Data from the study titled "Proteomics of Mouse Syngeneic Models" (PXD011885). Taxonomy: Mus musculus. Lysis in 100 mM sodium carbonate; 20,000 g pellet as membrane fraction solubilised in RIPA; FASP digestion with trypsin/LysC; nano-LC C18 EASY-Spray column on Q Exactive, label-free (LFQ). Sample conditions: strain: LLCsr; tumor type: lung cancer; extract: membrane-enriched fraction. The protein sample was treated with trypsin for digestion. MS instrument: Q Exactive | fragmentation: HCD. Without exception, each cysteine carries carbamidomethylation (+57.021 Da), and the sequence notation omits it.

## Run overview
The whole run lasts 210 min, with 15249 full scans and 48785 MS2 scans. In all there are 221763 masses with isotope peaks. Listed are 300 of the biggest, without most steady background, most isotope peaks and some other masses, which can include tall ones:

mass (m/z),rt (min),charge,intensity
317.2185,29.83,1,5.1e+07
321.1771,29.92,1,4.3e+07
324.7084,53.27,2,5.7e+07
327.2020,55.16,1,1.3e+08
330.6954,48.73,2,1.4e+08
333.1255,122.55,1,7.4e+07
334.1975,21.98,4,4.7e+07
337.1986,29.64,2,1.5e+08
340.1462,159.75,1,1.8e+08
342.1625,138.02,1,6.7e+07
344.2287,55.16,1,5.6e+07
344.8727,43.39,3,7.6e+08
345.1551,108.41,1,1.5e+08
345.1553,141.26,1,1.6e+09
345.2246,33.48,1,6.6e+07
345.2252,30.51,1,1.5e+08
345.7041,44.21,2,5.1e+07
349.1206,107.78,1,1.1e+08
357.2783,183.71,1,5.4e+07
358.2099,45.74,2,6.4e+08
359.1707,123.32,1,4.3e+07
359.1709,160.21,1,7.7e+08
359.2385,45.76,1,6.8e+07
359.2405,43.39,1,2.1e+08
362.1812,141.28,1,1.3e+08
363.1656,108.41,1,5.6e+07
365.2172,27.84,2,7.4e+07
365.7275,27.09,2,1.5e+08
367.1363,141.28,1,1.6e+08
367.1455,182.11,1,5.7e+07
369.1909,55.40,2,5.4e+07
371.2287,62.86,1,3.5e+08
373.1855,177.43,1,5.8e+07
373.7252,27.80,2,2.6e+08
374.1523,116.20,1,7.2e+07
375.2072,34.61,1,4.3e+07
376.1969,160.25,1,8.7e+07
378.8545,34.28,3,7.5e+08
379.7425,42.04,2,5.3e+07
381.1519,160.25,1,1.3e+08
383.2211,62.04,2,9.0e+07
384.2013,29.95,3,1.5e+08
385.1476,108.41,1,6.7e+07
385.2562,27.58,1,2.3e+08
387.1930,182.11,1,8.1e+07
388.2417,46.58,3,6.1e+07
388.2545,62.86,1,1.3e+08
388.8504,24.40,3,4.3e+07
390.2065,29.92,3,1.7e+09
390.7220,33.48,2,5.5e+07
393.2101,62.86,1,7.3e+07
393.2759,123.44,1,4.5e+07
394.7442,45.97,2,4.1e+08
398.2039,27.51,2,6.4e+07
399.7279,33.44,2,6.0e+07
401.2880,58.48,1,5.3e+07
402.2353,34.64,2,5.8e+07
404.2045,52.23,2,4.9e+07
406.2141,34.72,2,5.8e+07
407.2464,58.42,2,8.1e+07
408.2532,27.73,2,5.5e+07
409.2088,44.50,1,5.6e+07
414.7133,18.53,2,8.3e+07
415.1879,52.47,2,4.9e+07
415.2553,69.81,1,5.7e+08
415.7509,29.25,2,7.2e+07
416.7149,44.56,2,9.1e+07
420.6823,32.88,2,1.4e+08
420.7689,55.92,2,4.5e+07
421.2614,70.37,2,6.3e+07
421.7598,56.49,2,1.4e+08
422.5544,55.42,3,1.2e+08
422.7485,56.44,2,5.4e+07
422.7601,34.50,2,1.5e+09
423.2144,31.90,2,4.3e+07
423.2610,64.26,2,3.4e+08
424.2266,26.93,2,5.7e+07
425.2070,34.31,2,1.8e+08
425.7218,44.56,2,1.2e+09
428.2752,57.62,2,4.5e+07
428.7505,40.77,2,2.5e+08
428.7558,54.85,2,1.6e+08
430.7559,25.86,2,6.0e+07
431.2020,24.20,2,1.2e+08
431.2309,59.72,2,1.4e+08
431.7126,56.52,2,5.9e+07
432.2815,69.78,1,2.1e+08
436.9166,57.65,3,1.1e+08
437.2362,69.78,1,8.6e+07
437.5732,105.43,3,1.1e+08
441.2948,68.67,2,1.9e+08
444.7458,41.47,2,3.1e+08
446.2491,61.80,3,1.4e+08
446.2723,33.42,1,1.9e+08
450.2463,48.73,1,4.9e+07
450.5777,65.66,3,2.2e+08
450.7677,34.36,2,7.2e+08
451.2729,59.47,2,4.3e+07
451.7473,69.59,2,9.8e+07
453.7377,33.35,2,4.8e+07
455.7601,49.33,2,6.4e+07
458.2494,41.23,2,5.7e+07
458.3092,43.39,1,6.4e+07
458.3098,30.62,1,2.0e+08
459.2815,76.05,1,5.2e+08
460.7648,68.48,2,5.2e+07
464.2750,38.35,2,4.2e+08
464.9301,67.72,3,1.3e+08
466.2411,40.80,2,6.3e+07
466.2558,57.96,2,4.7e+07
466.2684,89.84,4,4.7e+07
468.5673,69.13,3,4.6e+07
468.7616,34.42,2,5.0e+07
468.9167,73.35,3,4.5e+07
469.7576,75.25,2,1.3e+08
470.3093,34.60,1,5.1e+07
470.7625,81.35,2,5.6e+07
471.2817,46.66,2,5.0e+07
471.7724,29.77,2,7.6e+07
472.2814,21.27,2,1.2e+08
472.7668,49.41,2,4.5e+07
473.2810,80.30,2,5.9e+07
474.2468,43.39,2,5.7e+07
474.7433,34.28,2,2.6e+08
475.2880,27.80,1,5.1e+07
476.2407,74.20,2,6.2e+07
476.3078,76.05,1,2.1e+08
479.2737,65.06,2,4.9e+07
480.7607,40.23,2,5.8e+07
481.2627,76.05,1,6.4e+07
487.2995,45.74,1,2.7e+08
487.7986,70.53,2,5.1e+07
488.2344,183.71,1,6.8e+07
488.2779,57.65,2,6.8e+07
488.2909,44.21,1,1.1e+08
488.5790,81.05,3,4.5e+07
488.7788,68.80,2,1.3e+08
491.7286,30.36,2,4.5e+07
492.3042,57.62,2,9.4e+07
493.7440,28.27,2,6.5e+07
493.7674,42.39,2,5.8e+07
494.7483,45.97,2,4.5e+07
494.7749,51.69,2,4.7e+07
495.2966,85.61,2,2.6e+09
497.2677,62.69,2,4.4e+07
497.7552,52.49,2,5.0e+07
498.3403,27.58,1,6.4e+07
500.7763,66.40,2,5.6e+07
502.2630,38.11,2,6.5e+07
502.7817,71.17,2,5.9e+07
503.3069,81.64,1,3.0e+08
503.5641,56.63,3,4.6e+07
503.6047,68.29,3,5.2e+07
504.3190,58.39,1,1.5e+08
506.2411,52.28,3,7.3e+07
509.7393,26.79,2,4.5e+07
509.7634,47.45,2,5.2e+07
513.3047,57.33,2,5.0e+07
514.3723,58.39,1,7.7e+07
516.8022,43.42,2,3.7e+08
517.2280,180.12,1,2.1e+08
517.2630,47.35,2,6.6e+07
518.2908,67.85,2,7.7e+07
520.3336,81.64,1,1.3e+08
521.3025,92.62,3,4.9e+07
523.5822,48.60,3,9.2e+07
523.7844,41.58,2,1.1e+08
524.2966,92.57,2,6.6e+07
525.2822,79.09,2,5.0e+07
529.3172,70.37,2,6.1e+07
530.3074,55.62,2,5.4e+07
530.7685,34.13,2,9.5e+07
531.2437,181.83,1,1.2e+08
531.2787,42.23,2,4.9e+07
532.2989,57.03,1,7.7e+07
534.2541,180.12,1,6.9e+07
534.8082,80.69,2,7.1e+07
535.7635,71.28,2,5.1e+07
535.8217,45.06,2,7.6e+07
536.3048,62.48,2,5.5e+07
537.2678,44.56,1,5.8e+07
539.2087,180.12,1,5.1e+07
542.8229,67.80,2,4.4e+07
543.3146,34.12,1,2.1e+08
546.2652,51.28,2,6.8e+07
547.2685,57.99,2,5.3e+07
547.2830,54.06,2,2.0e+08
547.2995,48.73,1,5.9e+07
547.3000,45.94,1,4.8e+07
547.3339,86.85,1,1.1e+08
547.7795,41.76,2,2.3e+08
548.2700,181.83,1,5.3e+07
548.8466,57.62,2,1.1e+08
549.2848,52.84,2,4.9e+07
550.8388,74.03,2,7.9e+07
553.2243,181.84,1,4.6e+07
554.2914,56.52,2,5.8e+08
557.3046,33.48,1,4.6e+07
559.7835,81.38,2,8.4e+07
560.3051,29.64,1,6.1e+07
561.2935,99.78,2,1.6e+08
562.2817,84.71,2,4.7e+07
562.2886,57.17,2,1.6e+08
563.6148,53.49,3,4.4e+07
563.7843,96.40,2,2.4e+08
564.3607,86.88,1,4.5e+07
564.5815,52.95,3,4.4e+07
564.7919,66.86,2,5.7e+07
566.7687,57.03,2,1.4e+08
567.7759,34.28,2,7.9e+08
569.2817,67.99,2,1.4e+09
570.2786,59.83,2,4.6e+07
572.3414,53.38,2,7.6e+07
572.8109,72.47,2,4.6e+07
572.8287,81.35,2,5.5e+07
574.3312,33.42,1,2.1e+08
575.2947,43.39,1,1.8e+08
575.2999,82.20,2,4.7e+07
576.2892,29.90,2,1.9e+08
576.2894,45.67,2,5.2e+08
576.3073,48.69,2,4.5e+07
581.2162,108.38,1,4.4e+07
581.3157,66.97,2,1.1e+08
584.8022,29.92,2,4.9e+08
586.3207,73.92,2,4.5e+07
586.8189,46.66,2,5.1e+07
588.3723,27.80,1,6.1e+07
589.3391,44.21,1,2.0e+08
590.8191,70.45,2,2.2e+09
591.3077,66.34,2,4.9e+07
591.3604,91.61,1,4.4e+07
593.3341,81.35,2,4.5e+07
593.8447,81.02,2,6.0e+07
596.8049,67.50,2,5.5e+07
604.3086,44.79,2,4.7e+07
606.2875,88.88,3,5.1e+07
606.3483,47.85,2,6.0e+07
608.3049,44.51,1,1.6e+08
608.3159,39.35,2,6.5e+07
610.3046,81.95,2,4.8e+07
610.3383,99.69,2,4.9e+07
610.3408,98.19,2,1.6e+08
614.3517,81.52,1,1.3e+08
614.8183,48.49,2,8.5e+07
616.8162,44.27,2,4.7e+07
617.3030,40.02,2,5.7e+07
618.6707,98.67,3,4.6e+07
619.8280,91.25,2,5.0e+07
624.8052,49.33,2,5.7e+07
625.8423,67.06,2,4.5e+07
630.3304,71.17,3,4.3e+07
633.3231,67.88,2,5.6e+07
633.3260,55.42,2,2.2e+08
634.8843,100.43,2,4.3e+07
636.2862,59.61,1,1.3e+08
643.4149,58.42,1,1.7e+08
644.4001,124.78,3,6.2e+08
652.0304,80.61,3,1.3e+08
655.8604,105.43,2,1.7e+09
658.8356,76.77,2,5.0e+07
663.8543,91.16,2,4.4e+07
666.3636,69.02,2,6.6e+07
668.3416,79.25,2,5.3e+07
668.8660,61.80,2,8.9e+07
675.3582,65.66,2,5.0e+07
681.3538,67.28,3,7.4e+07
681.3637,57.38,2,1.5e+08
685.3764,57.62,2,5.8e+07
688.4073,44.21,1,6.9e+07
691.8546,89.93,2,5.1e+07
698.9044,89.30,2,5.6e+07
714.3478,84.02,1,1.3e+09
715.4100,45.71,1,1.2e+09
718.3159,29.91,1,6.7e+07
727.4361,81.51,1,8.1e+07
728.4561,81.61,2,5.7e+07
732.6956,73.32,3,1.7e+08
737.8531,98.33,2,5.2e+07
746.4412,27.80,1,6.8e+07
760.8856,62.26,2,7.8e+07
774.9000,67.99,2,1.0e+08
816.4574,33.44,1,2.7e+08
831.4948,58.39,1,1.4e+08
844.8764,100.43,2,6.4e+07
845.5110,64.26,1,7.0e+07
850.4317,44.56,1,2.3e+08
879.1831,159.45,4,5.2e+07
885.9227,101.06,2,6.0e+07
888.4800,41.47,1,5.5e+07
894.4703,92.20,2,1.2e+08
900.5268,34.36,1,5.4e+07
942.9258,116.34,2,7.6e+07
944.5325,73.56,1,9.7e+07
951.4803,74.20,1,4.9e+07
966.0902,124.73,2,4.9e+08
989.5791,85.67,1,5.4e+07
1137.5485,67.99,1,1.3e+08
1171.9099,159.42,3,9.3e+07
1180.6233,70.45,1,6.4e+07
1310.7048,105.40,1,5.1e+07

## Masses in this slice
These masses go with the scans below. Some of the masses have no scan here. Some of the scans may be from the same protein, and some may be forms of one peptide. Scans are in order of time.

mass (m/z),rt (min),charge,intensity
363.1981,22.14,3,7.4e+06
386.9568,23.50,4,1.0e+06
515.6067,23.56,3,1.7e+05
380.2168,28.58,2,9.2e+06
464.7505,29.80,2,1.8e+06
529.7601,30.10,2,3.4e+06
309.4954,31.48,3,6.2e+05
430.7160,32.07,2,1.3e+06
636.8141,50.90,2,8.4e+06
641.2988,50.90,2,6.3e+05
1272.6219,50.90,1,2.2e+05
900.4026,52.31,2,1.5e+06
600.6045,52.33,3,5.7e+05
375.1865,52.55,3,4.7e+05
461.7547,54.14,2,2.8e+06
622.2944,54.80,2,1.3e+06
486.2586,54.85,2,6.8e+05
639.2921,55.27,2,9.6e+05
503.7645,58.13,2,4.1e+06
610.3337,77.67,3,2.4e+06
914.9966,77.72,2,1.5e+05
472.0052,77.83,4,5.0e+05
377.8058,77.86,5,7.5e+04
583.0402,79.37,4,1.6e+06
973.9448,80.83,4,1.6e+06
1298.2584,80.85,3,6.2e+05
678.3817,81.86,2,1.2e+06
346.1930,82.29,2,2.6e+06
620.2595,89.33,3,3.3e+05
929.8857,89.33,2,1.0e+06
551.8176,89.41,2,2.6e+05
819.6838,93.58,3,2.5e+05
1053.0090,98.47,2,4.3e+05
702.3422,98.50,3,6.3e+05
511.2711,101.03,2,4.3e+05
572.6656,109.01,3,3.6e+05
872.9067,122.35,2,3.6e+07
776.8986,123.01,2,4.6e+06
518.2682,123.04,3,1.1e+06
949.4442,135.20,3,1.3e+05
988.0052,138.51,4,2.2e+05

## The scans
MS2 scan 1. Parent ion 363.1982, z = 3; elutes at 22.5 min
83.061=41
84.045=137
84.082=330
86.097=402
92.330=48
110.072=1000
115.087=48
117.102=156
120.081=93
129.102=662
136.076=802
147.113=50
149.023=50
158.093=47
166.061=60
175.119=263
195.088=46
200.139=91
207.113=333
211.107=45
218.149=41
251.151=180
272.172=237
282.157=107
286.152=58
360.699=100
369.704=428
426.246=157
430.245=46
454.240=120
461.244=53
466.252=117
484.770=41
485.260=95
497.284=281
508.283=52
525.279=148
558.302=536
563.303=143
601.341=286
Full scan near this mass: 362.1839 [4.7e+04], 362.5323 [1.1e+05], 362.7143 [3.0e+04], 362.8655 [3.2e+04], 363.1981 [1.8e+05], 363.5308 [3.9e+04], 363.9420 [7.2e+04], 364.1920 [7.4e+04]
Proposed sequence: ERPAAPGHPR [99%]
Protein: Ubiquitin domain-containing protein 1 (Ubtd1, Q91WB7)
Fragment assignments: 84.045 Imm-E-H2O; 110.072 Imm-H; 158.093 y_1-NH3; 175.119 y_1; 272.172 y_2; 282.157 y_5++; 286.152 b_2; 426.246 a_4; 454.240 b_4; 466.252 y_4; 497.284 a_5; 525.279 b_5; 563.303 y_5

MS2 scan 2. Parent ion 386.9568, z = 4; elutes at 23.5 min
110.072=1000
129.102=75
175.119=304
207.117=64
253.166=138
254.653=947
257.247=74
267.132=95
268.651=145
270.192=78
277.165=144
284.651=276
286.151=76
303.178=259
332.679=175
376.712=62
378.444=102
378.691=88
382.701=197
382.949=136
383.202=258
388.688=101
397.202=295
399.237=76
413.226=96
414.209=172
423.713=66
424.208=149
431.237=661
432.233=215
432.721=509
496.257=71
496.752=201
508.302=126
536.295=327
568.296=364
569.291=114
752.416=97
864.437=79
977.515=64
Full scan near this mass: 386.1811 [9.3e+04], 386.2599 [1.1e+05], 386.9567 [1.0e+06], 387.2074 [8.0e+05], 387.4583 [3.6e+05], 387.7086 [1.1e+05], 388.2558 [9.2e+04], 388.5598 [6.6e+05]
Proposed sequence: LREHQEALHQQR [99%]
Protein: Golgi integral membrane protein 4 (Golim4, Q8BXA1)
Fragment assignments: 110.072 Imm-H; 175.119 y_1; 253.166 b_2-NH3; 268.651 b_4++; 270.192 b_2; 284.651 y_4++; 286.151 y_2-NH3; 303.178 y_2; 332.679 b_5++; 376.712 y_6++; 382.701 precursor-NH3++++; 382.949 precursor-NH3++++ M+1; 388.688 b_6-NH3++; 397.202 b_6++; 399.237 b_3; 413.226 y_3-H2O; 414.209 y_3-NH3; 423.713 b_7-H2O++; 424.208 b_7-NH3++; 431.237 y_3; 432.721 b_7++; 496.257 y_8-H2O++; 496.752 y_8-NH3++; 508.302 a_4; 536.295 b_4; 568.296 y_4; 752.416 y_6; 864.437 b_7; 977.515 b_8

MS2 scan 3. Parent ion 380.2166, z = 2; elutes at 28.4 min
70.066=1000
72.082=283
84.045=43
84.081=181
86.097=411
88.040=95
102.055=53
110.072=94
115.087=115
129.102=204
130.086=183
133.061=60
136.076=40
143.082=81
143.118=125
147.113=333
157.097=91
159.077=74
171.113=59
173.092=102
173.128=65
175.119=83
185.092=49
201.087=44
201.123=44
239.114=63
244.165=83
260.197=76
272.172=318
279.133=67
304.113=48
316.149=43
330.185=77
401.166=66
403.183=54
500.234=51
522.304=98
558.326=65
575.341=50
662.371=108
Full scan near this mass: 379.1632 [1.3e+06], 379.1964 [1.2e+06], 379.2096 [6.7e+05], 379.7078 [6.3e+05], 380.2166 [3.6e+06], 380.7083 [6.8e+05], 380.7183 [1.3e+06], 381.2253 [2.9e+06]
Proposed sequence: PSSEVIK [80%]; else SLDPSLK [15%]
More than one sequence is compatible with the scan.
Fragment assignments (top candidate): 70.066 Imm-P; 72.082 Imm-V; 84.045 Imm-E-H2O; 84.081 Imm-K-NH3; 86.097 Imm-L/I; 102.055 Imm-E; 129.102 y_1-H2O; 130.086 y_1-NH3; 147.113 y_1; 157.097 a_2; 185.092 b_2; 260.197 y_2; 304.113 int SSE; 316.149 int SEV; 401.166 b_4; 403.183 int SSEV; 500.234 b_5; 575.341 y_5; 662.371 y_6

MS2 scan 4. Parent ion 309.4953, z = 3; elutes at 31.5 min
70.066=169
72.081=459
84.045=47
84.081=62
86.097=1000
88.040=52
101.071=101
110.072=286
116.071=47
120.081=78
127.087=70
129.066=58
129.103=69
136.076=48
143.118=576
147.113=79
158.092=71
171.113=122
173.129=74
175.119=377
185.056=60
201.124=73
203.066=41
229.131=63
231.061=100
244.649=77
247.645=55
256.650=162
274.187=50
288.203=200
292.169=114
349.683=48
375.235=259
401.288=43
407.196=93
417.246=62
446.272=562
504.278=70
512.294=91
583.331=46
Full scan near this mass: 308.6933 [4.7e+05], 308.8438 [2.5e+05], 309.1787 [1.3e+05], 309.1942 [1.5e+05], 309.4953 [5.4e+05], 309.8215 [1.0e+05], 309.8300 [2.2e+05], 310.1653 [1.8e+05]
Proposed sequence: LDDAHSLR [99%]
Protein: Retinoic acid early-inducible protein 1-beta (Raet1b, O08603) (or a close relative)
Fragment assignments: 86.097 Imm-L/I; 88.040 Imm-D; 110.072 Imm-H; 158.092 y_1-NH3; 175.119 y_1; 201.124 a_2; 203.066 int DD-CO; 231.061 int DD; 247.645 y_4-H2O++; 256.650 y_4++; 288.203 y_2; 292.169 y_5++; 349.683 y_6++; 375.235 y_3; 407.196 y_7++; 512.294 y_4; 583.331 y_5

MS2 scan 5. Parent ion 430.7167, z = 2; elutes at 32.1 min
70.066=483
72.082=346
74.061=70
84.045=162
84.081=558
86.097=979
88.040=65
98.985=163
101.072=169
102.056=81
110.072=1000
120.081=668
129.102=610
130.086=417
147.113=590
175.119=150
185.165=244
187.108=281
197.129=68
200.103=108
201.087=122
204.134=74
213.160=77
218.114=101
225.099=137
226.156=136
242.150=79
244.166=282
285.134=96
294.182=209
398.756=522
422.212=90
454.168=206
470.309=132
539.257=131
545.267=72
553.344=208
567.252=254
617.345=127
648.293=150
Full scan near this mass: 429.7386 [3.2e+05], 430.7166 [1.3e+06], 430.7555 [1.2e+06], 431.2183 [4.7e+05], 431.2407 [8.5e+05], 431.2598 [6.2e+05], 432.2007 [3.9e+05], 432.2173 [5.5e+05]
Proposed sequence: HSDNLFK [99%]
Protein: Syndecan-2 (Sdc2, P43407)
Fragment assignments: 84.081 Imm-K-NH3; 86.097 Imm-L/I; 88.040 Imm-D; 110.072 Imm-H; 120.081 Imm-F; 129.102 y_1-H2O; 130.086 y_1-NH3; 147.113 y_1; 225.099 b_2; 294.182 y_2; 454.168 b_4; 539.257 a_5; 567.252 b_5

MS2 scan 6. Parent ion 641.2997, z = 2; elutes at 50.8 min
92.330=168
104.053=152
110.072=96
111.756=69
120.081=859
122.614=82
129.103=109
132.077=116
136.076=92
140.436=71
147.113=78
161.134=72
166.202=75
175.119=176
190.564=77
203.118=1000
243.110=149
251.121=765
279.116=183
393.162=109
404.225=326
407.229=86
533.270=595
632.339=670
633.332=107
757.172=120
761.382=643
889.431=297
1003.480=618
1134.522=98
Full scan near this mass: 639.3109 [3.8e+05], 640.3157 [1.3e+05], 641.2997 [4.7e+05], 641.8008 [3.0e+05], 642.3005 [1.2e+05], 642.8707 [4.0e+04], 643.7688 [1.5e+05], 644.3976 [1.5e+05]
Proposed sequence: FMNQEVETQR [99%]
Protein: Laminin subunit alpha-5 (Lama5, Q61001)
Fragment assignments: 104.053 Imm-M; 120.081 Imm-F; 175.119 y_1; 243.110 int NQ; 251.121 a_2; 279.116 b_2; 393.162 b_3; 404.225 y_3; 533.270 y_4; 632.339 y_5; 761.382 y_6; 889.431 y_7; 1003.480 y_8; 1134.522 y_9

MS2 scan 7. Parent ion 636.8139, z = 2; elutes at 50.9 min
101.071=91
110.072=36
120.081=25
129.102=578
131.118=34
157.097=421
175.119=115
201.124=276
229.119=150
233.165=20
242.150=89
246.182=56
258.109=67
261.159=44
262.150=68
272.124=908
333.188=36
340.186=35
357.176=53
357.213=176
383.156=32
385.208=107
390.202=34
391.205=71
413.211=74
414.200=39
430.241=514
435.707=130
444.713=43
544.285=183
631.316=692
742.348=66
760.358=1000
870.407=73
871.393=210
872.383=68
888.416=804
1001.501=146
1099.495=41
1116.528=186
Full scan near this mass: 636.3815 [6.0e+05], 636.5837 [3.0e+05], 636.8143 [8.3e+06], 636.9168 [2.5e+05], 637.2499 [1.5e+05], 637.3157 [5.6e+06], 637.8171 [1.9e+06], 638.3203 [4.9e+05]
Proposed sequence: GVDLQESNPASR [99%]
Protein: Ras-related protein Rab-5C (Rab5c, P35278)
Fragment assignments: 101.071 Imm-Q; 129.102 a_2; 157.097 b_2; 175.119 y_1; 201.124 int DL-CO; 229.119 int DL; 242.150 int LQ; 258.109 int QE; 262.150 y_2; 272.124 b_3; 333.188 y_3; 357.176 int DLQ; 357.213 a_4; 385.208 b_4; 413.211 y_4-NH3; 430.241 y_4; 435.707 y_8-H2O++; 444.713 y_8++; 544.285 y_5; 631.316 y_6; 742.348 y_7-H2O; 760.358 y_7; 870.407 y_8-H2O; 871.393 y_8-NH3; 888.416 y_8; 1001.501 y_9; 1099.495 y_10-NH3; 1116.528 y_10

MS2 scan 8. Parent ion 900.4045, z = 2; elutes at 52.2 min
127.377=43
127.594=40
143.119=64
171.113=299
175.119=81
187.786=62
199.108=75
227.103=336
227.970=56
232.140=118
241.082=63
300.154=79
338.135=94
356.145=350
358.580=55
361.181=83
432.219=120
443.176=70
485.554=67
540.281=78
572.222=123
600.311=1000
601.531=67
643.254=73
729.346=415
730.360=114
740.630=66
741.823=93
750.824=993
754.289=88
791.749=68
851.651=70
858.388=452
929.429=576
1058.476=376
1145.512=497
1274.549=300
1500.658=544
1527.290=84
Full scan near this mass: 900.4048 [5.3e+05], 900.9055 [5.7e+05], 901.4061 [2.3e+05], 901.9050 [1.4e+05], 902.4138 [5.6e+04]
Proposed sequence: VAEPEESEAEEPAAEGR [99%]
Protein: Matrix-remodeling-associated protein 7 (Mxra7, Q9CZH7)
Fragment assignments: 143.119 a_2; 171.113 b_2; 175.119 y_1; 199.108 int EP-CO; 227.103 int EP; 232.140 y_2; 300.154 b_3; 338.135 int EPE-H2O; 356.145 int EPE; 361.181 y_3; 432.219 y_4; 443.176 int PEES; 572.222 int PEESE; 600.311 y_6; 643.254 int PEESEA; 729.346 y_7; 741.823 y_14-H2O++; 750.824 y_14++; 858.388 y_8; 929.429 y_9; 1058.476 y_10; 1145.512 y_11; 1274.549 y_12; 1500.658 y_14

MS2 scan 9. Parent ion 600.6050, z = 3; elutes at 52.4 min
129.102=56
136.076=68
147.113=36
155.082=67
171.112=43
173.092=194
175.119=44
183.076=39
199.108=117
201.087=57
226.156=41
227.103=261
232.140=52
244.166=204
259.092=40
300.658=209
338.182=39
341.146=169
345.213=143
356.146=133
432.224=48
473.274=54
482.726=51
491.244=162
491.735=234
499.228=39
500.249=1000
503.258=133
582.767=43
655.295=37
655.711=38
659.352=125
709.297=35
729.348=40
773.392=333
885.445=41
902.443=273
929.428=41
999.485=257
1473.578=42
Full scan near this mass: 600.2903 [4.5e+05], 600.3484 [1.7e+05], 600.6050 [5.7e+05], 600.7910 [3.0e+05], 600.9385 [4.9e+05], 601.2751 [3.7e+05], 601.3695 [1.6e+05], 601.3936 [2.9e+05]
Same neutral mass as scan 8, in a different charge state and at about the same time. The peaks in common include that scan's b_2, y_1, y_2, y_4, y_7 and y_9.
Proposed sequence: VAEPEESEAEEPAAEGR [90%]
Protein: Matrix-remodeling-associated protein 7 (Mxra7, Q9CZH7)
Fragment assignments: 171.112 b_2; 175.119 y_1; 232.140 y_2; 300.658 y_6++; 432.224 y_4; 503.258 y_5; 655.295 b_6; 729.348 y_7; 929.428 y_9
Another precursor seems to contribute: EAPENWQTPK [z=2] - 147.113 y_1; 201.087 b_2; 244.166 y_2; 345.213 y_3; 473.274 y_4; 659.352 y_5; 773.392 y_6; 902.443 y_7; 999.485 y_8

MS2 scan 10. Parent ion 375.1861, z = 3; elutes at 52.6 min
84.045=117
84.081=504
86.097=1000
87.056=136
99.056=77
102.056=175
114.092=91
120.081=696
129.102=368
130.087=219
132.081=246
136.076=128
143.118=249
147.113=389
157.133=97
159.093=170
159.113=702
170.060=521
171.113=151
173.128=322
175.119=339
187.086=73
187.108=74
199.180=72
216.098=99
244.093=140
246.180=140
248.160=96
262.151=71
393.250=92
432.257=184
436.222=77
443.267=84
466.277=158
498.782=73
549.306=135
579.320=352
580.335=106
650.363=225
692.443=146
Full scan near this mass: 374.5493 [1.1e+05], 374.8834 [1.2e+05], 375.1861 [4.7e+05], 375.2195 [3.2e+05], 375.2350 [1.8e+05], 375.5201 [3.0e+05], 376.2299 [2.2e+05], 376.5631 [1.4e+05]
Proposed sequence: WKDDGEFVK [99%]
Protein: Retinoic acid early-inducible protein 1-beta (Raet1b, O08603) (or a close relative)
Fragment assignments: 84.045 Imm-E-H2O; 84.081 Imm-K-NH3; 102.056 Imm-E; 120.081 Imm-F; 129.102 y_1-H2O; 130.087 y_1-NH3; 147.113 y_1; 159.093 Imm-W; 246.180 y_2; 393.250 y_3; 579.320 y_5

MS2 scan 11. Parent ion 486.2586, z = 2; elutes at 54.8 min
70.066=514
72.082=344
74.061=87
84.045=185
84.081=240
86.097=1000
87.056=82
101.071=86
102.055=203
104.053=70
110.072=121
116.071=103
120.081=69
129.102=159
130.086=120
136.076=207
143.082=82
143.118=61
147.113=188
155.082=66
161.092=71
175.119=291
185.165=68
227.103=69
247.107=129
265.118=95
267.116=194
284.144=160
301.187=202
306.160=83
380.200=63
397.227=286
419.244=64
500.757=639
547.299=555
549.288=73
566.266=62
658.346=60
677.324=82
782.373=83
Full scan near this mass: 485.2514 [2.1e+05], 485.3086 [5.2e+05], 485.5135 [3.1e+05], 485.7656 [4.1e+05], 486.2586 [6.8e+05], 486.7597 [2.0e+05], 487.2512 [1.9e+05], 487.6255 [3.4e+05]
Proposed sequence: EAIEDLPGK [90%]
Protein: ATP-binding cassette sub-family C member 4 (Abcc4, E9Q236)
Fragment assignments: 70.066 Imm-P; 84.045 Imm-E-H2O; 84.081 Imm-K-NH3; 86.097 Imm-L/I; 102.055 a_1; 129.102 y_1-H2O; 130.086 y_1-NH3; 147.113 y_1; 301.187 y_3; 658.346 y_6

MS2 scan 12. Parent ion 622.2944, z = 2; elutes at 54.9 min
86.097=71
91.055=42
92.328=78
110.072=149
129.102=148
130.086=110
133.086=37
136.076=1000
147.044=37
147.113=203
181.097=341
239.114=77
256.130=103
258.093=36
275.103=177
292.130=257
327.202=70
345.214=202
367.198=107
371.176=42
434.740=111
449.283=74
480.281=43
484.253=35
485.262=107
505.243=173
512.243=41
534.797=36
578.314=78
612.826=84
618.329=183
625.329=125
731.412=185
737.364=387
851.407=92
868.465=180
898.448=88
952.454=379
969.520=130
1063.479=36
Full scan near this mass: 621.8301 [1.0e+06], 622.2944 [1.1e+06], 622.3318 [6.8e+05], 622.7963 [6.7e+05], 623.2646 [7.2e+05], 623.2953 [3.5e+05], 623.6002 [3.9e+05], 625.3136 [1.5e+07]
Proposed sequence: YQTNPCIGYK [99%]
Protein: Integrin beta-5 (Itgb5, O70309)
Fragment assignments: 86.097 Imm-L/I; 129.102 y_1-H2O; 130.086 y_1-NH3; 136.076 Imm-Y; 147.113 y_1; 258.093 int PC; 275.103 b_2-NH3; 292.130 b_2; 367.198 y_3; 371.176 int PCI; 480.281 y_4; 737.364 y_6; 851.407 y_7; 952.454 y_8; 1063.479 y_9-NH3
Another precursor seems to contribute: SSVTHLLCPTK [z=2] - 345.214 y_3; 505.243 y_4; 512.243 b_5; 618.329 y_5; 625.329 b_6; 731.412 y_6; 868.465 y_7; 898.448 b_8; 969.520 y_8

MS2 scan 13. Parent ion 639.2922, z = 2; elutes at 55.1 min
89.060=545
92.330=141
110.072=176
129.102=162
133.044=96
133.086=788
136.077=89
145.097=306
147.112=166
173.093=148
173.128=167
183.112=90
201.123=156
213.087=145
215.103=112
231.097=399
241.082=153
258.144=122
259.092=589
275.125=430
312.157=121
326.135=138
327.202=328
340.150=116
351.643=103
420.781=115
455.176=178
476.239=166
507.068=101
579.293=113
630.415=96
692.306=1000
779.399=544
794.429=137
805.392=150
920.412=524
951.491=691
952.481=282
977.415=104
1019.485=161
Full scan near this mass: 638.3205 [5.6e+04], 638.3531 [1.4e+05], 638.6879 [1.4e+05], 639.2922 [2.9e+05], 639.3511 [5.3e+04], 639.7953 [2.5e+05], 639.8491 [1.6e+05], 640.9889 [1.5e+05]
Proposed sequence: EEVDISEAEEK [99%]
Protein: Syndecan-2 (Sdc2, P43407)
Fragment assignments: 129.102 y_1-H2O; 147.112 y_1; 231.097 a_2; 241.082 b_2-H2O; 258.144 y_2-H2O; 259.092 b_2; 340.150 b_3-H2O; 455.176 b_4-H2O; 476.239 y_4; 692.306 y_6; 805.392 y_7; 920.412 y_8; 1019.485 y_9

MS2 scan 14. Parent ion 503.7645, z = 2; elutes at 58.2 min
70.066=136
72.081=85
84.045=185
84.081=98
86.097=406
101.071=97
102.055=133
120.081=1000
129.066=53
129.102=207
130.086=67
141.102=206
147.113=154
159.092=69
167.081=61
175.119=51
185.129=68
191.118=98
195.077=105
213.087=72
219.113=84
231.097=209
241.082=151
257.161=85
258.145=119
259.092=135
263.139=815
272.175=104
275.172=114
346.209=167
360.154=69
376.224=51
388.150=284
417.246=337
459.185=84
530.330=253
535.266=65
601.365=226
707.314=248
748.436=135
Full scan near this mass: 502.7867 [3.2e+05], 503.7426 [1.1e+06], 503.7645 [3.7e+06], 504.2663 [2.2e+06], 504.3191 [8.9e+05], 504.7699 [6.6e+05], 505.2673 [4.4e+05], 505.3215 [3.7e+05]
Proposed sequence: EEFALAAQK [99%]
Protein: Electrogenic aspartate/glutamate antiporter SLC25A13, mitochondrial (Slc25a13, Q9QXX4)
Fragment assignments: 84.045 Imm-E-H2O; 84.081 Imm-K-NH3; 86.097 Imm-L/I; 101.071 Imm-Q; 102.055 a_1; 120.081 Imm-F; 129.102 y_1-H2O; 130.086 y_1-NH3; 147.113 y_1; 185.129 int AL; 191.118 int FA-CO; 219.113 int FA; 231.097 a_2; 241.082 b_2-H2O; 257.161 y_2-H2O; 258.145 y_2-NH3; 259.092 b_2; 275.172 y_2; 346.209 y_3; 388.150 b_3-H2O; 417.246 y_4; 459.185 b_4-H2O; 530.330 y_5; 601.365 y_6; 748.436 y_7

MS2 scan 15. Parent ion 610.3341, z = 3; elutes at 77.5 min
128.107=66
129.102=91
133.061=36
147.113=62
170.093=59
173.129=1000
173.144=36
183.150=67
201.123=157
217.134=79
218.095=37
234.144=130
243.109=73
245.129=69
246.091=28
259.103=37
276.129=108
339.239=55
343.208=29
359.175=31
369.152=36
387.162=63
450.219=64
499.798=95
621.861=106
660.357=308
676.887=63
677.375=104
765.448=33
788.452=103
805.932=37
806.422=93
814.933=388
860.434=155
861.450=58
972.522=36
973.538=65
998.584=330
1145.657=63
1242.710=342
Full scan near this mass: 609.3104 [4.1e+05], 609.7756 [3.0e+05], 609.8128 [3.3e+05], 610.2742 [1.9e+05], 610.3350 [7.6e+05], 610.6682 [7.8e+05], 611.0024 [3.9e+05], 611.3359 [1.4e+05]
Proposed sequence: SIGSNQPFPIKPLSESK [99%]
Protein: Palmitoyltransferase ZDHHC20 (Zdhhc20, Q5Y5T1)
Fragment assignments: 129.102 y_1-H2O; 147.113 y_1; 173.129 a_2; 201.123 b_2; 217.134 int PF-CO; 234.144 y_2; 243.109 int NQ; 245.129 int PF; 259.103 int GSN; 339.239 int PIK; 387.162 int GSNQ; 450.219 y_4; 499.798 y_9++; 621.861 y_11++; 660.357 y_6; 676.887 y_12-H2O++; 677.375 y_12-NH3++; 788.452 y_7; 805.932 y_15-H2O++; 806.422 y_15-NH3++; 814.933 y_15++; 998.584 y_9; 1145.657 y_10; 1242.710 y_11

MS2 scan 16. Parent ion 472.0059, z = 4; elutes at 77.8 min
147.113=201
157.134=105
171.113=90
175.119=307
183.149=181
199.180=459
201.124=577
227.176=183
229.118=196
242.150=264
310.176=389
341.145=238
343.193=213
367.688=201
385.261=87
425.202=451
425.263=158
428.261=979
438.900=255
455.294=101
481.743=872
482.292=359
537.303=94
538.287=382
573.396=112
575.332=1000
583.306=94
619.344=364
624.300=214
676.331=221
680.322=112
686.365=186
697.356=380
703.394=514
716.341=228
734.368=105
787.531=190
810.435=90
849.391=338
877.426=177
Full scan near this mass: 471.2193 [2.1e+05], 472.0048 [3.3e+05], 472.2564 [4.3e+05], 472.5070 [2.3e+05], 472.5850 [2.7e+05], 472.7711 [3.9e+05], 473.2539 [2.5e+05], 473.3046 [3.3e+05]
Proposed sequence: DLKPENILLDDHGHIR [99%]
Protein: G protein-coupled receptor kinase 6 (Grk6, O70293) (or a close relative)
Fragment assignments: 175.119 y_1; 199.180 int IL-CO; 201.124 a_2; 227.176 int IL; 229.118 b_2; 310.176 y_5++; 341.145 int PEN; 367.688 y_6++; 425.202 y_7++; 425.263 y_3; 481.743 y_8++; 538.287 y_9++; 583.306 b_5; 619.344 y_5; 680.322 b_6-NH3; 697.356 b_6; 734.368 y_6; 810.435 b_7; 849.391 y_7

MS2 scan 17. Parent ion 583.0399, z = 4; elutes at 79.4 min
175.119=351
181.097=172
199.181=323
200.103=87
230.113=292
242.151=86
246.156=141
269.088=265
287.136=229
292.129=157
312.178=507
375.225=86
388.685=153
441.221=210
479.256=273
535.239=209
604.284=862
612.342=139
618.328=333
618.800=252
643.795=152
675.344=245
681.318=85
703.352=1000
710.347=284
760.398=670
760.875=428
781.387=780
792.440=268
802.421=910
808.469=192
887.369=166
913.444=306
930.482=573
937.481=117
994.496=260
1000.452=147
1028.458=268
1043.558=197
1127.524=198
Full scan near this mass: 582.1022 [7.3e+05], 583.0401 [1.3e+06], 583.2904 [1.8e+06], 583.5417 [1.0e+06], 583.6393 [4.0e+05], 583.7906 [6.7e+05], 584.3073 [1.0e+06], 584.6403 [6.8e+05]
Proposed sequence: YQQHQDSLSAQLQVVYEHR [99%]
Protein: Golgi integral membrane protein 4 (Golim4, Q8BXA1)
Fragment assignments: 175.119 y_1; 200.103 int AQ; 242.151 int QL; 287.136 int SAQ; 292.129 b_2; 312.178 y_2; 441.221 y_3; 535.239 b_9-H2O++; 604.284 y_4; 643.795 b_11++; 703.352 y_5; 802.421 y_6; 887.369 b_7; 913.444 y_7-NH3; 930.482 y_7; 1000.452 b_8; 1043.558 y_8

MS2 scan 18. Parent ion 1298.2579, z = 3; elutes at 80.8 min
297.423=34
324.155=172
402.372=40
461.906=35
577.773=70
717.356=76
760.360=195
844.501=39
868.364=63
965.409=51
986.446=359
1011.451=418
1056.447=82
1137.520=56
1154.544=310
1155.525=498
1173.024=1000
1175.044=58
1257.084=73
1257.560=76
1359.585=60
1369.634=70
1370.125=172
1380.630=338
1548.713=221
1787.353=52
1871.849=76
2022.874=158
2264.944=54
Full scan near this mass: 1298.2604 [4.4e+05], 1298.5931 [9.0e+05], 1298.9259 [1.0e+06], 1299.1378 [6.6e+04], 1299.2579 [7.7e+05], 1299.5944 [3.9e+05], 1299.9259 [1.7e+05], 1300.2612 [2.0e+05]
Proposed sequence: VPAPESTASDEAPGAPAPPEPPESCAPEPAPEGPSQSER [60%]
Protein: Matrix-remodeling-associated protein 7 (Mxra7, Q9CZH7), if the peptide is right
Fragment assignments: 324.155 int PPE; 577.773 y_11++; 760.360 y_7; 986.446 y_9; 1011.451 y_19++; 1137.520 b_12-H2O; 1154.544 y_11; 1155.525 b_12; 1173.024 y_22++; 1257.084 y_24++; 1369.634 y_27++; 1370.125 y_27++ M+1; 1380.630 b_15; 1548.713 b_17; 1871.849 b_20

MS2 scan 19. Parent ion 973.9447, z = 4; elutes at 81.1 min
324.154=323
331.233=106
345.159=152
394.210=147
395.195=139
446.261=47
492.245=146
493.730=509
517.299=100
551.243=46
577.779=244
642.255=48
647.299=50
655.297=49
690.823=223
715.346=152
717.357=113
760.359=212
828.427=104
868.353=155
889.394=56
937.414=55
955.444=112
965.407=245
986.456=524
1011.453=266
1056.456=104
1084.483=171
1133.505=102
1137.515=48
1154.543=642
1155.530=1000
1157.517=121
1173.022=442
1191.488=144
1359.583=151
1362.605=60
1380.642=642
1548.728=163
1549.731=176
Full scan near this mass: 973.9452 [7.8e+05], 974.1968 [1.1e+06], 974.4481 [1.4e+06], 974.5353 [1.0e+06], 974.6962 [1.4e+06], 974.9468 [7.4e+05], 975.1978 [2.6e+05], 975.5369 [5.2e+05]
Proposed sequence: VPAPESTASDEAPGAPAPPEPPESCAPEPAPEGPSQSER [90%]
Protein: Matrix-remodeling-associated protein 7 (Mxra7, Q9CZH7)
Fragment assignments: 324.154 int PPE; 394.210 int PGAPA; 395.195 int PAPE; 492.245 int PAPPE; 493.730 y_9++; 577.779 y_11++; 642.255 int PPESCA; 690.823 y_13++; 760.359 y_7; 889.394 y_8; 937.414 b_10-H2O; 955.444 b_10; 986.456 y_9; 1011.453 y_19++; 1084.483 b_11; 1137.515 b_12-H2O; 1154.543 y_11; 1155.530 b_12; 1173.022 y_22++; 1362.605 b_15-H2O; 1380.642 b_15; 1548.728 b_17; 1549.731 b_17 M+1

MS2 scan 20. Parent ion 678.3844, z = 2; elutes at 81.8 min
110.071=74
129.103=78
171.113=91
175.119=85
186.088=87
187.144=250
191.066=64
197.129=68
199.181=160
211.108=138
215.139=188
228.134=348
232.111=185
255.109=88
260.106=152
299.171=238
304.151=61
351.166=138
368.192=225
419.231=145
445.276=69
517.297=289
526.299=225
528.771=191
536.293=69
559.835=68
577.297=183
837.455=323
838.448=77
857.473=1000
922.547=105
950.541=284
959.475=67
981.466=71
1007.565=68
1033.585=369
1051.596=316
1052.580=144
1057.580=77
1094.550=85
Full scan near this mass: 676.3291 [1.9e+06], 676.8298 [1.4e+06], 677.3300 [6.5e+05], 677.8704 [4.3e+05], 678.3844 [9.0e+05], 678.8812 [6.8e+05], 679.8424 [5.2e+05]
Proposed sequence: LNASLPDTVGQLK [90%]
Protein: Ubiquitin domain-containing protein 1 (Ubtd1, Q91WB7)
Fragment assignments: 129.103 y_1-H2O; 211.108 b_2-NH3; 228.134 b_2; 299.171 b_3; 368.192 b_4-H2O; 445.276 y_4; 857.473 y_8; 1057.580 y_10

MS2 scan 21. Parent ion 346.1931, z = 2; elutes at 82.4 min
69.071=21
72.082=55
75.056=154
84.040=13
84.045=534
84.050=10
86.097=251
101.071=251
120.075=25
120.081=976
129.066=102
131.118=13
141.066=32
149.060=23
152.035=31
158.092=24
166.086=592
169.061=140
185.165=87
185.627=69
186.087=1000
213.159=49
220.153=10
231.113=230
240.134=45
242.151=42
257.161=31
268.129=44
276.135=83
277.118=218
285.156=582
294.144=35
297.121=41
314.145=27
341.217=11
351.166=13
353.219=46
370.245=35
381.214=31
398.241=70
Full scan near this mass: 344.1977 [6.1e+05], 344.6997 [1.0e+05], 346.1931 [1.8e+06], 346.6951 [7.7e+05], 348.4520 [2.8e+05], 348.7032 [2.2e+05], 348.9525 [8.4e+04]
Proposed sequence: no peptide assigned

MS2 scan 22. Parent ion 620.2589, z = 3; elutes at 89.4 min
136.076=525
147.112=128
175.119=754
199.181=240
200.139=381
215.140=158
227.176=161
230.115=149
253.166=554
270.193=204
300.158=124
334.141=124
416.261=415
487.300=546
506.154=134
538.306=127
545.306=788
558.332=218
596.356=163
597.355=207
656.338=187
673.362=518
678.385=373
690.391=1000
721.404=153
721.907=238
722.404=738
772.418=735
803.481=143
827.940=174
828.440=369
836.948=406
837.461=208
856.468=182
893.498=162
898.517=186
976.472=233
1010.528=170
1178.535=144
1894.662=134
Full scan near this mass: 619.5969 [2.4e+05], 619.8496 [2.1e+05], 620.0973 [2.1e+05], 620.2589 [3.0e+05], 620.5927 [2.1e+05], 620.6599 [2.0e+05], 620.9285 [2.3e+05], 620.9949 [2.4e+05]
Proposed sequence: DTFGEMSDGDMQEQLR [90%]
Protein: Matrix-remodeling-associated protein 7 (Mxra7, Q9CZH7)
Fragment assignments: 175.119 y_1; 270.193 y_2-H2O; 334.141 int FGE; 416.261 y_3; 545.306 y_4; 656.338 y_5-NH3; 673.362 y_5

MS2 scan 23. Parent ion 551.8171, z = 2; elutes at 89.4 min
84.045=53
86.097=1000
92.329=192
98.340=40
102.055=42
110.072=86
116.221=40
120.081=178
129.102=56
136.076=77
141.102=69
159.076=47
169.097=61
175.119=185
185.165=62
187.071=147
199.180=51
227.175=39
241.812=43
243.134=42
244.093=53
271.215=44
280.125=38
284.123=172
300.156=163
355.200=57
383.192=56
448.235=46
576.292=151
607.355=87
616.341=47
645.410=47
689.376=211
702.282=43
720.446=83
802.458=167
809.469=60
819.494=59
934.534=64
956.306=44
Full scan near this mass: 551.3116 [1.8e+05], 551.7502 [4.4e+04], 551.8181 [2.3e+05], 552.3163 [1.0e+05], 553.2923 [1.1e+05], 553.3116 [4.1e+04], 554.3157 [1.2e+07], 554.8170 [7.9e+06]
Proposed sequence: PADVIFATIR [99%]
Protein: DNA replication licensing factor MCM7 (Mcm7, Q61881)
Fragment assignments: 86.097 Imm-L/I; 120.081 Imm-F; 141.102 a_2; 159.076 int AD-CO; 169.097 b_2; 175.119 y_1; 187.071 int AD; 284.123 b_3; 383.192 b_4; 607.355 y_5; 720.446 y_6; 934.534 y_8

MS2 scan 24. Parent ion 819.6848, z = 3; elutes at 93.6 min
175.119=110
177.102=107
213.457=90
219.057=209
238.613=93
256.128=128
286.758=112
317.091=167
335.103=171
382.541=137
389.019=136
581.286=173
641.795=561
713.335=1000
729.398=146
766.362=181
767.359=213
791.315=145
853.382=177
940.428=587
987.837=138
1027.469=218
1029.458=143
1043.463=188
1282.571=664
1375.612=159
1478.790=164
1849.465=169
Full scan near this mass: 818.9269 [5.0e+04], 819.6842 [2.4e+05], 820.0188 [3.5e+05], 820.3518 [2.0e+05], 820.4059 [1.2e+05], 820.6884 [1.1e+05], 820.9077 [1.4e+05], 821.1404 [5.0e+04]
Proposed sequence: QYDAYGSAGFDPGTSSSGQGYWR [90%]
Protein: DnaJ homolog subfamily A member 3, mitochondrial (Dnaja3, Q99M87)
Fragment assignments: 175.119 y_1; 256.128 int PGT; 581.286 y_4; 641.795 y_12++; 766.362 y_6; 853.382 y_7; 940.428 y_8; 1027.469 y_9; 1282.571 y_12

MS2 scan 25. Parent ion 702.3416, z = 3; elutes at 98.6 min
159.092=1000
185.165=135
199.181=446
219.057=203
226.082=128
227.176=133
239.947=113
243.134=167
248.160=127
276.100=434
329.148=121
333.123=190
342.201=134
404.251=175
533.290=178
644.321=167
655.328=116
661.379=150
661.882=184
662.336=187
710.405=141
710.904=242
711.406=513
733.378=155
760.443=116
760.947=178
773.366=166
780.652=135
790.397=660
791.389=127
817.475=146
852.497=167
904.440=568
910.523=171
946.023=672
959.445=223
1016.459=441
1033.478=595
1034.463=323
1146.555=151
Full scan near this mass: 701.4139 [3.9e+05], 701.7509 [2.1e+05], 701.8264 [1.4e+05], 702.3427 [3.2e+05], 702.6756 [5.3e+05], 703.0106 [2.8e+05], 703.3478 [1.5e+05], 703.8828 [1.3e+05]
Proposed sequence: LLDSESQWLENGAEEGVTK [99%]
Protein: Palmitoyltransferase ZDHHC20 (Zdhhc20, Q5Y5T1)
Fragment assignments: 159.092 Imm-W; 199.181 a_2; 227.176 b_2; 243.134 int LE; 248.160 y_2; 342.201 b_3; 404.251 y_4; 533.290 y_5; 644.321 y_6-H2O; 662.336 y_6; 733.378 y_7; 773.366 b_7; 790.397 y_8; 904.440 y_9; 959.445 b_8; 1016.459 y_10-NH3; 1033.478 y_10; 1146.555 y_11

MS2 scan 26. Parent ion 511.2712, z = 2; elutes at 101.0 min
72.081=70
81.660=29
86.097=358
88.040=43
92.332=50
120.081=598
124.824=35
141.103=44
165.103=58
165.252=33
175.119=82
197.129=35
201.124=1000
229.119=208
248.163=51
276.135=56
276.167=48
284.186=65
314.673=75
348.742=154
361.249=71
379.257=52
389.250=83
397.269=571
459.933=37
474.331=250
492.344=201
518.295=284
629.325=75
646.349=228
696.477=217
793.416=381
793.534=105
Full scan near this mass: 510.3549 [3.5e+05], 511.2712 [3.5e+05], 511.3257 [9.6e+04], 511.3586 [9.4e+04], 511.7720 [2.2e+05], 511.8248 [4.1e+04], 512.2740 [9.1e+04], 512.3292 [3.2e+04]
Proposed sequence: DLFQELTR [99%]
Protein: G protein-coupled receptor kinase 6 (Grk6, O70293)
Fragment assignments: 86.097 Imm-L/I; 88.040 a_1; 120.081 Imm-F; 175.119 y_1; 201.124 a_2; 229.119 b_2; 276.135 int FQ; 276.167 y_2; 314.673 y_5-H2O++; 389.250 y_3; 518.295 y_4; 629.325 y_5-NH3; 646.349 y_5; 793.416 y_6

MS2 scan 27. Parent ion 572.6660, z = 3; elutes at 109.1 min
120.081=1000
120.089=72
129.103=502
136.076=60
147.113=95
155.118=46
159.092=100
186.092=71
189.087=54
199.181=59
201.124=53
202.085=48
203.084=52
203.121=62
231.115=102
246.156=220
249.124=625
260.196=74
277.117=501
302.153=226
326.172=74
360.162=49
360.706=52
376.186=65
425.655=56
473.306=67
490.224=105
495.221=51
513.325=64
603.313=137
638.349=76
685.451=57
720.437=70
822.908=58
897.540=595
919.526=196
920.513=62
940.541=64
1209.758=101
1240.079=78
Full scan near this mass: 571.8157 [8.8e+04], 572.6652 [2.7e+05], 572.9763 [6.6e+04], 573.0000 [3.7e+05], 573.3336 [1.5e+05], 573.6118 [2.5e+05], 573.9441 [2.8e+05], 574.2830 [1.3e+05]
Proposed sequence: FEVMALKPDLVNVIK [99%]
Protein: DNA polymerase alpha catalytic subunit (Pola1, P33609)
Fragment assignments: 120.081 Imm-F; 129.103 y_1-H2O; 147.113 y_1; 203.084 int MA; 203.121 int VM-CO; 231.115 int VM; 249.124 a_2; 260.196 y_2; 277.117 b_2; 302.153 int VMA; 326.172 int PDL; 376.186 b_3; 473.306 y_4; 513.325 y_9++; 638.349 int PDLVNV; 685.451 y_6; 720.437 y_13++; 897.540 y_8; 1209.758 y_11

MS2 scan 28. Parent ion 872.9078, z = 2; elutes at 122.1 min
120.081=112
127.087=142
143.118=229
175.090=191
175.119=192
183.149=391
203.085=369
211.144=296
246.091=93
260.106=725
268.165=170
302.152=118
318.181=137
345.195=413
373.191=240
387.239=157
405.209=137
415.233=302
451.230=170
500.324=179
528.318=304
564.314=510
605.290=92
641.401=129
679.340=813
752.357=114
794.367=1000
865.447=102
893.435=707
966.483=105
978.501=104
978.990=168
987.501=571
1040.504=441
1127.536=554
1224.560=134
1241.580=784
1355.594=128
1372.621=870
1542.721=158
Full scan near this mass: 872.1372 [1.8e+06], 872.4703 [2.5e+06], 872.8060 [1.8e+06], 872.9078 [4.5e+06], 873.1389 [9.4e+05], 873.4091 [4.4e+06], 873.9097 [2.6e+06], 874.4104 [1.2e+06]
Proposed sequence: no confident match
Several fragments fit a peptide of similar m/z: IPIGFIPLGQTSSLSHTLFAESGNK [z=3] - 211.144 b_2; 405.209 y_4; 528.318 b_5; 605.290 y_6; 641.401 b_6; 752.357 y_7; 865.447 y_8; 966.483 y_9

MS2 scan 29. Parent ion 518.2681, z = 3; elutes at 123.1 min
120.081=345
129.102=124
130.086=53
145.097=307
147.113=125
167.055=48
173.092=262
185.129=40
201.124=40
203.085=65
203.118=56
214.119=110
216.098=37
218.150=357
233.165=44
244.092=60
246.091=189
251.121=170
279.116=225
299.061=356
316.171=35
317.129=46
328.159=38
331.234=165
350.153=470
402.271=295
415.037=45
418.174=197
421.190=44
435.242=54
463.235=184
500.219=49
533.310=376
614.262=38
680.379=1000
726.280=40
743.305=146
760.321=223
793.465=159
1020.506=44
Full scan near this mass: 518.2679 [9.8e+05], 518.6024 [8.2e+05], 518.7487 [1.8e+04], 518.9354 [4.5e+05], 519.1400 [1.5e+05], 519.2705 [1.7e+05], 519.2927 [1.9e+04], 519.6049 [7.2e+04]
Proposed sequence: TAMNVNEIFMAIAK [99%]
Protein: Ras-related protein Rab-5C (Rab5c, P35278)
Fragment assignments: 120.081 Imm-F; 129.102 y_1-H2O; 130.086 y_1-NH3; 145.097 a_2; 147.113 y_1; 173.092 b_2; 185.129 int AI; 201.124 y_2-NH3; 203.085 int AM; 214.119 int NV; 216.098 int NE-CO; 218.150 y_2; 244.092 int NE; 246.091 int MN; 251.121 int FM-CO; 279.116 int FM; 316.171 int MAI; 317.129 int AMN; 328.159 int NVN; 331.234 y_3; 350.153 int FMA; 402.271 y_4; 418.174 b_4; 463.235 int IFMA; 500.219 b_5-NH3; 533.310 y_5; 614.262 b_6-NH3; 680.379 y_6; 743.305 b_7-NH3; 760.321 b_7; 793.465 y_7

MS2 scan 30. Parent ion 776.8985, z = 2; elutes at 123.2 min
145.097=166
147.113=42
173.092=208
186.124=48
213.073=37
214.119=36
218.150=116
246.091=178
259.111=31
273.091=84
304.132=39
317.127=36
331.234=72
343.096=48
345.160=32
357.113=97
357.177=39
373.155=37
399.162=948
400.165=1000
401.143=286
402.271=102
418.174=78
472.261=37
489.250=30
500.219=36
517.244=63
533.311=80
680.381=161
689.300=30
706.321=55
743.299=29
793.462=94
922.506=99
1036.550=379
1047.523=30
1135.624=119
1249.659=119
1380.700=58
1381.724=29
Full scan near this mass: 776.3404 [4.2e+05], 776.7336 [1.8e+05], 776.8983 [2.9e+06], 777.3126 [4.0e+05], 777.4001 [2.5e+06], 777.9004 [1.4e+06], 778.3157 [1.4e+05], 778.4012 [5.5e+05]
Same neutral mass as scan 29, at another charge and at about the same time. Recurring here: scan 29's b_4, y_1, y_2, y_3, y_4, y_5, y_6 and y_7.
Proposed sequence: TAMNVNEIFMAIAK [99%]
Protein: Ras-related protein Rab-5C (Rab5c, P35278)
Fragment assignments: 145.097 a_2; 147.113 y_1; 173.092 b_2; 186.124 int NV-CO; 214.119 int NV; 218.150 y_2; 246.091 int MN; 304.132 b_3; 317.127 int AMN; 331.234 y_3; 345.160 int MNV; 357.177 int NEI; 400.165 b_4-H2O; 402.271 y_4; 418.174 b_4; 489.250 a_5; 500.219 b_5-NH3; 517.244 b_5; 533.311 y_5; 680.381 y_6; 743.299 b_7-NH3; 793.462 y_7; 922.506 y_8; 1036.550 y_9; 1135.624 y_10; 1249.659 y_11; 1380.700 y_12

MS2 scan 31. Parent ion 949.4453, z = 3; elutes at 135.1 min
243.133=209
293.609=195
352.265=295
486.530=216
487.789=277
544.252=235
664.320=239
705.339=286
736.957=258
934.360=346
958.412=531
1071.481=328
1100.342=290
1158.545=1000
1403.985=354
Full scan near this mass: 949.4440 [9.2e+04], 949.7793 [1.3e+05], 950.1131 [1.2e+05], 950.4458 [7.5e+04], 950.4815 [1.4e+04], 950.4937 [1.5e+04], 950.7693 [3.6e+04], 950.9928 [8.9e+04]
Proposed sequence: LELADYLCEDPQQLSLEDTFSTMK [60%]
Protein: Inverted formin-2 (Inf2, Q0GNC1), if the peptide is right
Fragment assignments: 243.133 b_2; 705.339 b_6; 958.412 y_8; 1071.481 y_9; 1158.545 y_10

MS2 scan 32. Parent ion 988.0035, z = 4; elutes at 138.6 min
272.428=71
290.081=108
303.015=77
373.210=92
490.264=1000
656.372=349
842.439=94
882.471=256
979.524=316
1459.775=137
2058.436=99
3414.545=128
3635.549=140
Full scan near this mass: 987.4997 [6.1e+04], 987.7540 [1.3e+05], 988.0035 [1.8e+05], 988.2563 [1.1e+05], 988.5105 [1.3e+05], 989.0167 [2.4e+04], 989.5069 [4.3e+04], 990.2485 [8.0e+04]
Proposed sequence: YQLPIYCLSPPVNLLLEHTEEESLEPPEPTPSVR picked at isotope +2 [55%]
Protein: Ubiquitin domain-containing protein 1 (Ubtd1, Q91WB7), if the peptide is right
Fragment assignments: 490.264 y_9++; 656.372 y_6; 882.471 y_8; 979.524 y_9

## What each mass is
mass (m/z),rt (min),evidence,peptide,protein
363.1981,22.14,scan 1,ERPAAPGHPR,Ubtd1
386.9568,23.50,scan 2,LREHQEALHQQR,Golim4
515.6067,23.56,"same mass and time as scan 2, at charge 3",LREHQEALHQQR,Golim4
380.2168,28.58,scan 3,PSSEVIK (uncertain),-
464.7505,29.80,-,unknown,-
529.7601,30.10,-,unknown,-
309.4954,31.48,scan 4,LDDAHSLR,Raet1b (or a close relative)
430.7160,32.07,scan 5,HSDNLFK,Sdc2
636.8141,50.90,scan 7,GVDLQESNPASR,Rab5c
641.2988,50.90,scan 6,FMNQEVETQR,Lama5
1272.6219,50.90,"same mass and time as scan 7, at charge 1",GVDLQESNPASR,Rab5c
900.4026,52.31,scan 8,VAEPEESEAEEPAAEGR,Mxra7
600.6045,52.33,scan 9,VAEPEESEAEEPAAEGR,Mxra7
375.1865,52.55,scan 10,WKDDGEFVK,Raet1b (or a close relative)
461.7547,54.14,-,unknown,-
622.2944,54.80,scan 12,YQTNPCIGYK,Itgb5
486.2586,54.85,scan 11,EAIEDLPGK,Abcc4
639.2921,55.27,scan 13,EEVDISEAEEK,Sdc2
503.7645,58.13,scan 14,EEFALAAQK,Slc25a13
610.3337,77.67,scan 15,SIGSNQPFPIKPLSESK,Zdhhc20
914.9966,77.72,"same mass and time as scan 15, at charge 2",SIGSNQPFPIKPLSESK,Zdhhc20
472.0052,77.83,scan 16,DLKPENILLDDHGHIR,Grk6 (or a close relative)
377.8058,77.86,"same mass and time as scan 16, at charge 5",DLKPENILLDDHGHIR,Grk6 (or a close relative)
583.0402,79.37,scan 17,YQQHQDSLSAQLQVVYEHR,Golim4
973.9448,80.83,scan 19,VPAPESTASDEAPGAPAPPEPPESCAPEPAPEGPSQSER,Mxra7
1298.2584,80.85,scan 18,VPAPESTASDEAPGAPAPPEPPESCAPEPAPEGPSQSER (uncertain),"Mxra7, if the peptide is right"
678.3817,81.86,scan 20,LNASLPDTVGQLK,Ubtd1
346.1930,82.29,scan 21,unknown,-
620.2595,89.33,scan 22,DTFGEMSDGDMQEQLR,Mxra7
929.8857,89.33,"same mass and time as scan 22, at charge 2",DTFGEMSDGDMQEQLR,Mxra7
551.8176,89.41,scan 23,PADVIFATIR,Mcm7
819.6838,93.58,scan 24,QYDAYGSAGFDPGTSSSGQGYWR,Dnaja3
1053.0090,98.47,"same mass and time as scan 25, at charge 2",LLDSESQWLENGAEEGVTK,Zdhhc20
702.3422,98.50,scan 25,LLDSESQWLENGAEEGVTK,Zdhhc20
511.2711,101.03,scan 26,DLFQELTR,Grk6
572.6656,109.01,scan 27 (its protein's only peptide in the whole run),FEVMALKPDLVNVIK,Pola1 (rests on one peptide)
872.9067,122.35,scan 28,unknown,-
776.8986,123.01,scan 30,TAMNVNEIFMAIAK,Rab5c
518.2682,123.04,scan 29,TAMNVNEIFMAIAK,Rab5c
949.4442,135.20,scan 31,LELADYLCEDPQQLSLEDTFSTMK (uncertain),"Inf2, if the peptide is right"
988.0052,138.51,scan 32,YQLPIYCLSPPVNLLLEHTEEESLEPPEPTPSVR picked at isotope +2 (uncertain),"Ubtd1, if the peptide is right"

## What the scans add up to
- Scans 1 and 20: 2 peptides of Ubiquitin domain-containing protein 1 (Ubtd1, Q91WB7). These scans cover residues 11-20 and 163-175 of its 227 residues. Scan 32 may belong here too.
- Scans 2 and 17: 2 peptides of Golgi integral membrane protein 4 (Golim4, Q8BXA1). These scans cover residues 50-68 and 390-401 of its 655 residues.
- Scans 4 and 10: 2 peptides of Retinoic acid early-inducible protein 1-beta (Raet1b, O08603). These scans cover residues 29-36 and 173-181 of its 253 residues. Each could also come from a close relative.
- Scans 5 and 13: 2 peptides of Syndecan-2 (Sdc2, P43407). These scans cover residues 111-121 and 136-142 of its 202 residues.
- Scans 7, 29 and 30: 2 peptides of Ras-related protein Rab-5C (Rab5c, P35278). These scans cover residues 167-180 and 199-210 of its 216 residues.
- Scans 8, 9, 19 and 22: 3 peptides of Matrix-remodeling-associated protein 7 (Mxra7, Q9CZH7). These scans cover residues 34-89 and 159-174 of its 178 residues. Scan 18 may belong here too.
- Scans 15 and 25: 2 peptides of Palmitoyltransferase ZDHHC20 (Zdhhc20, Q5Y5T1). These scans cover residues 330-346 and 349-367 of its 380 residues.
- Scans 16 and 26: 2 peptides of G protein-coupled receptor kinase 6 (Grk6, O70293). These scans cover residues 140-147 and 311-326 of its 576 residues. 1 of the peptides could also come from a close relative.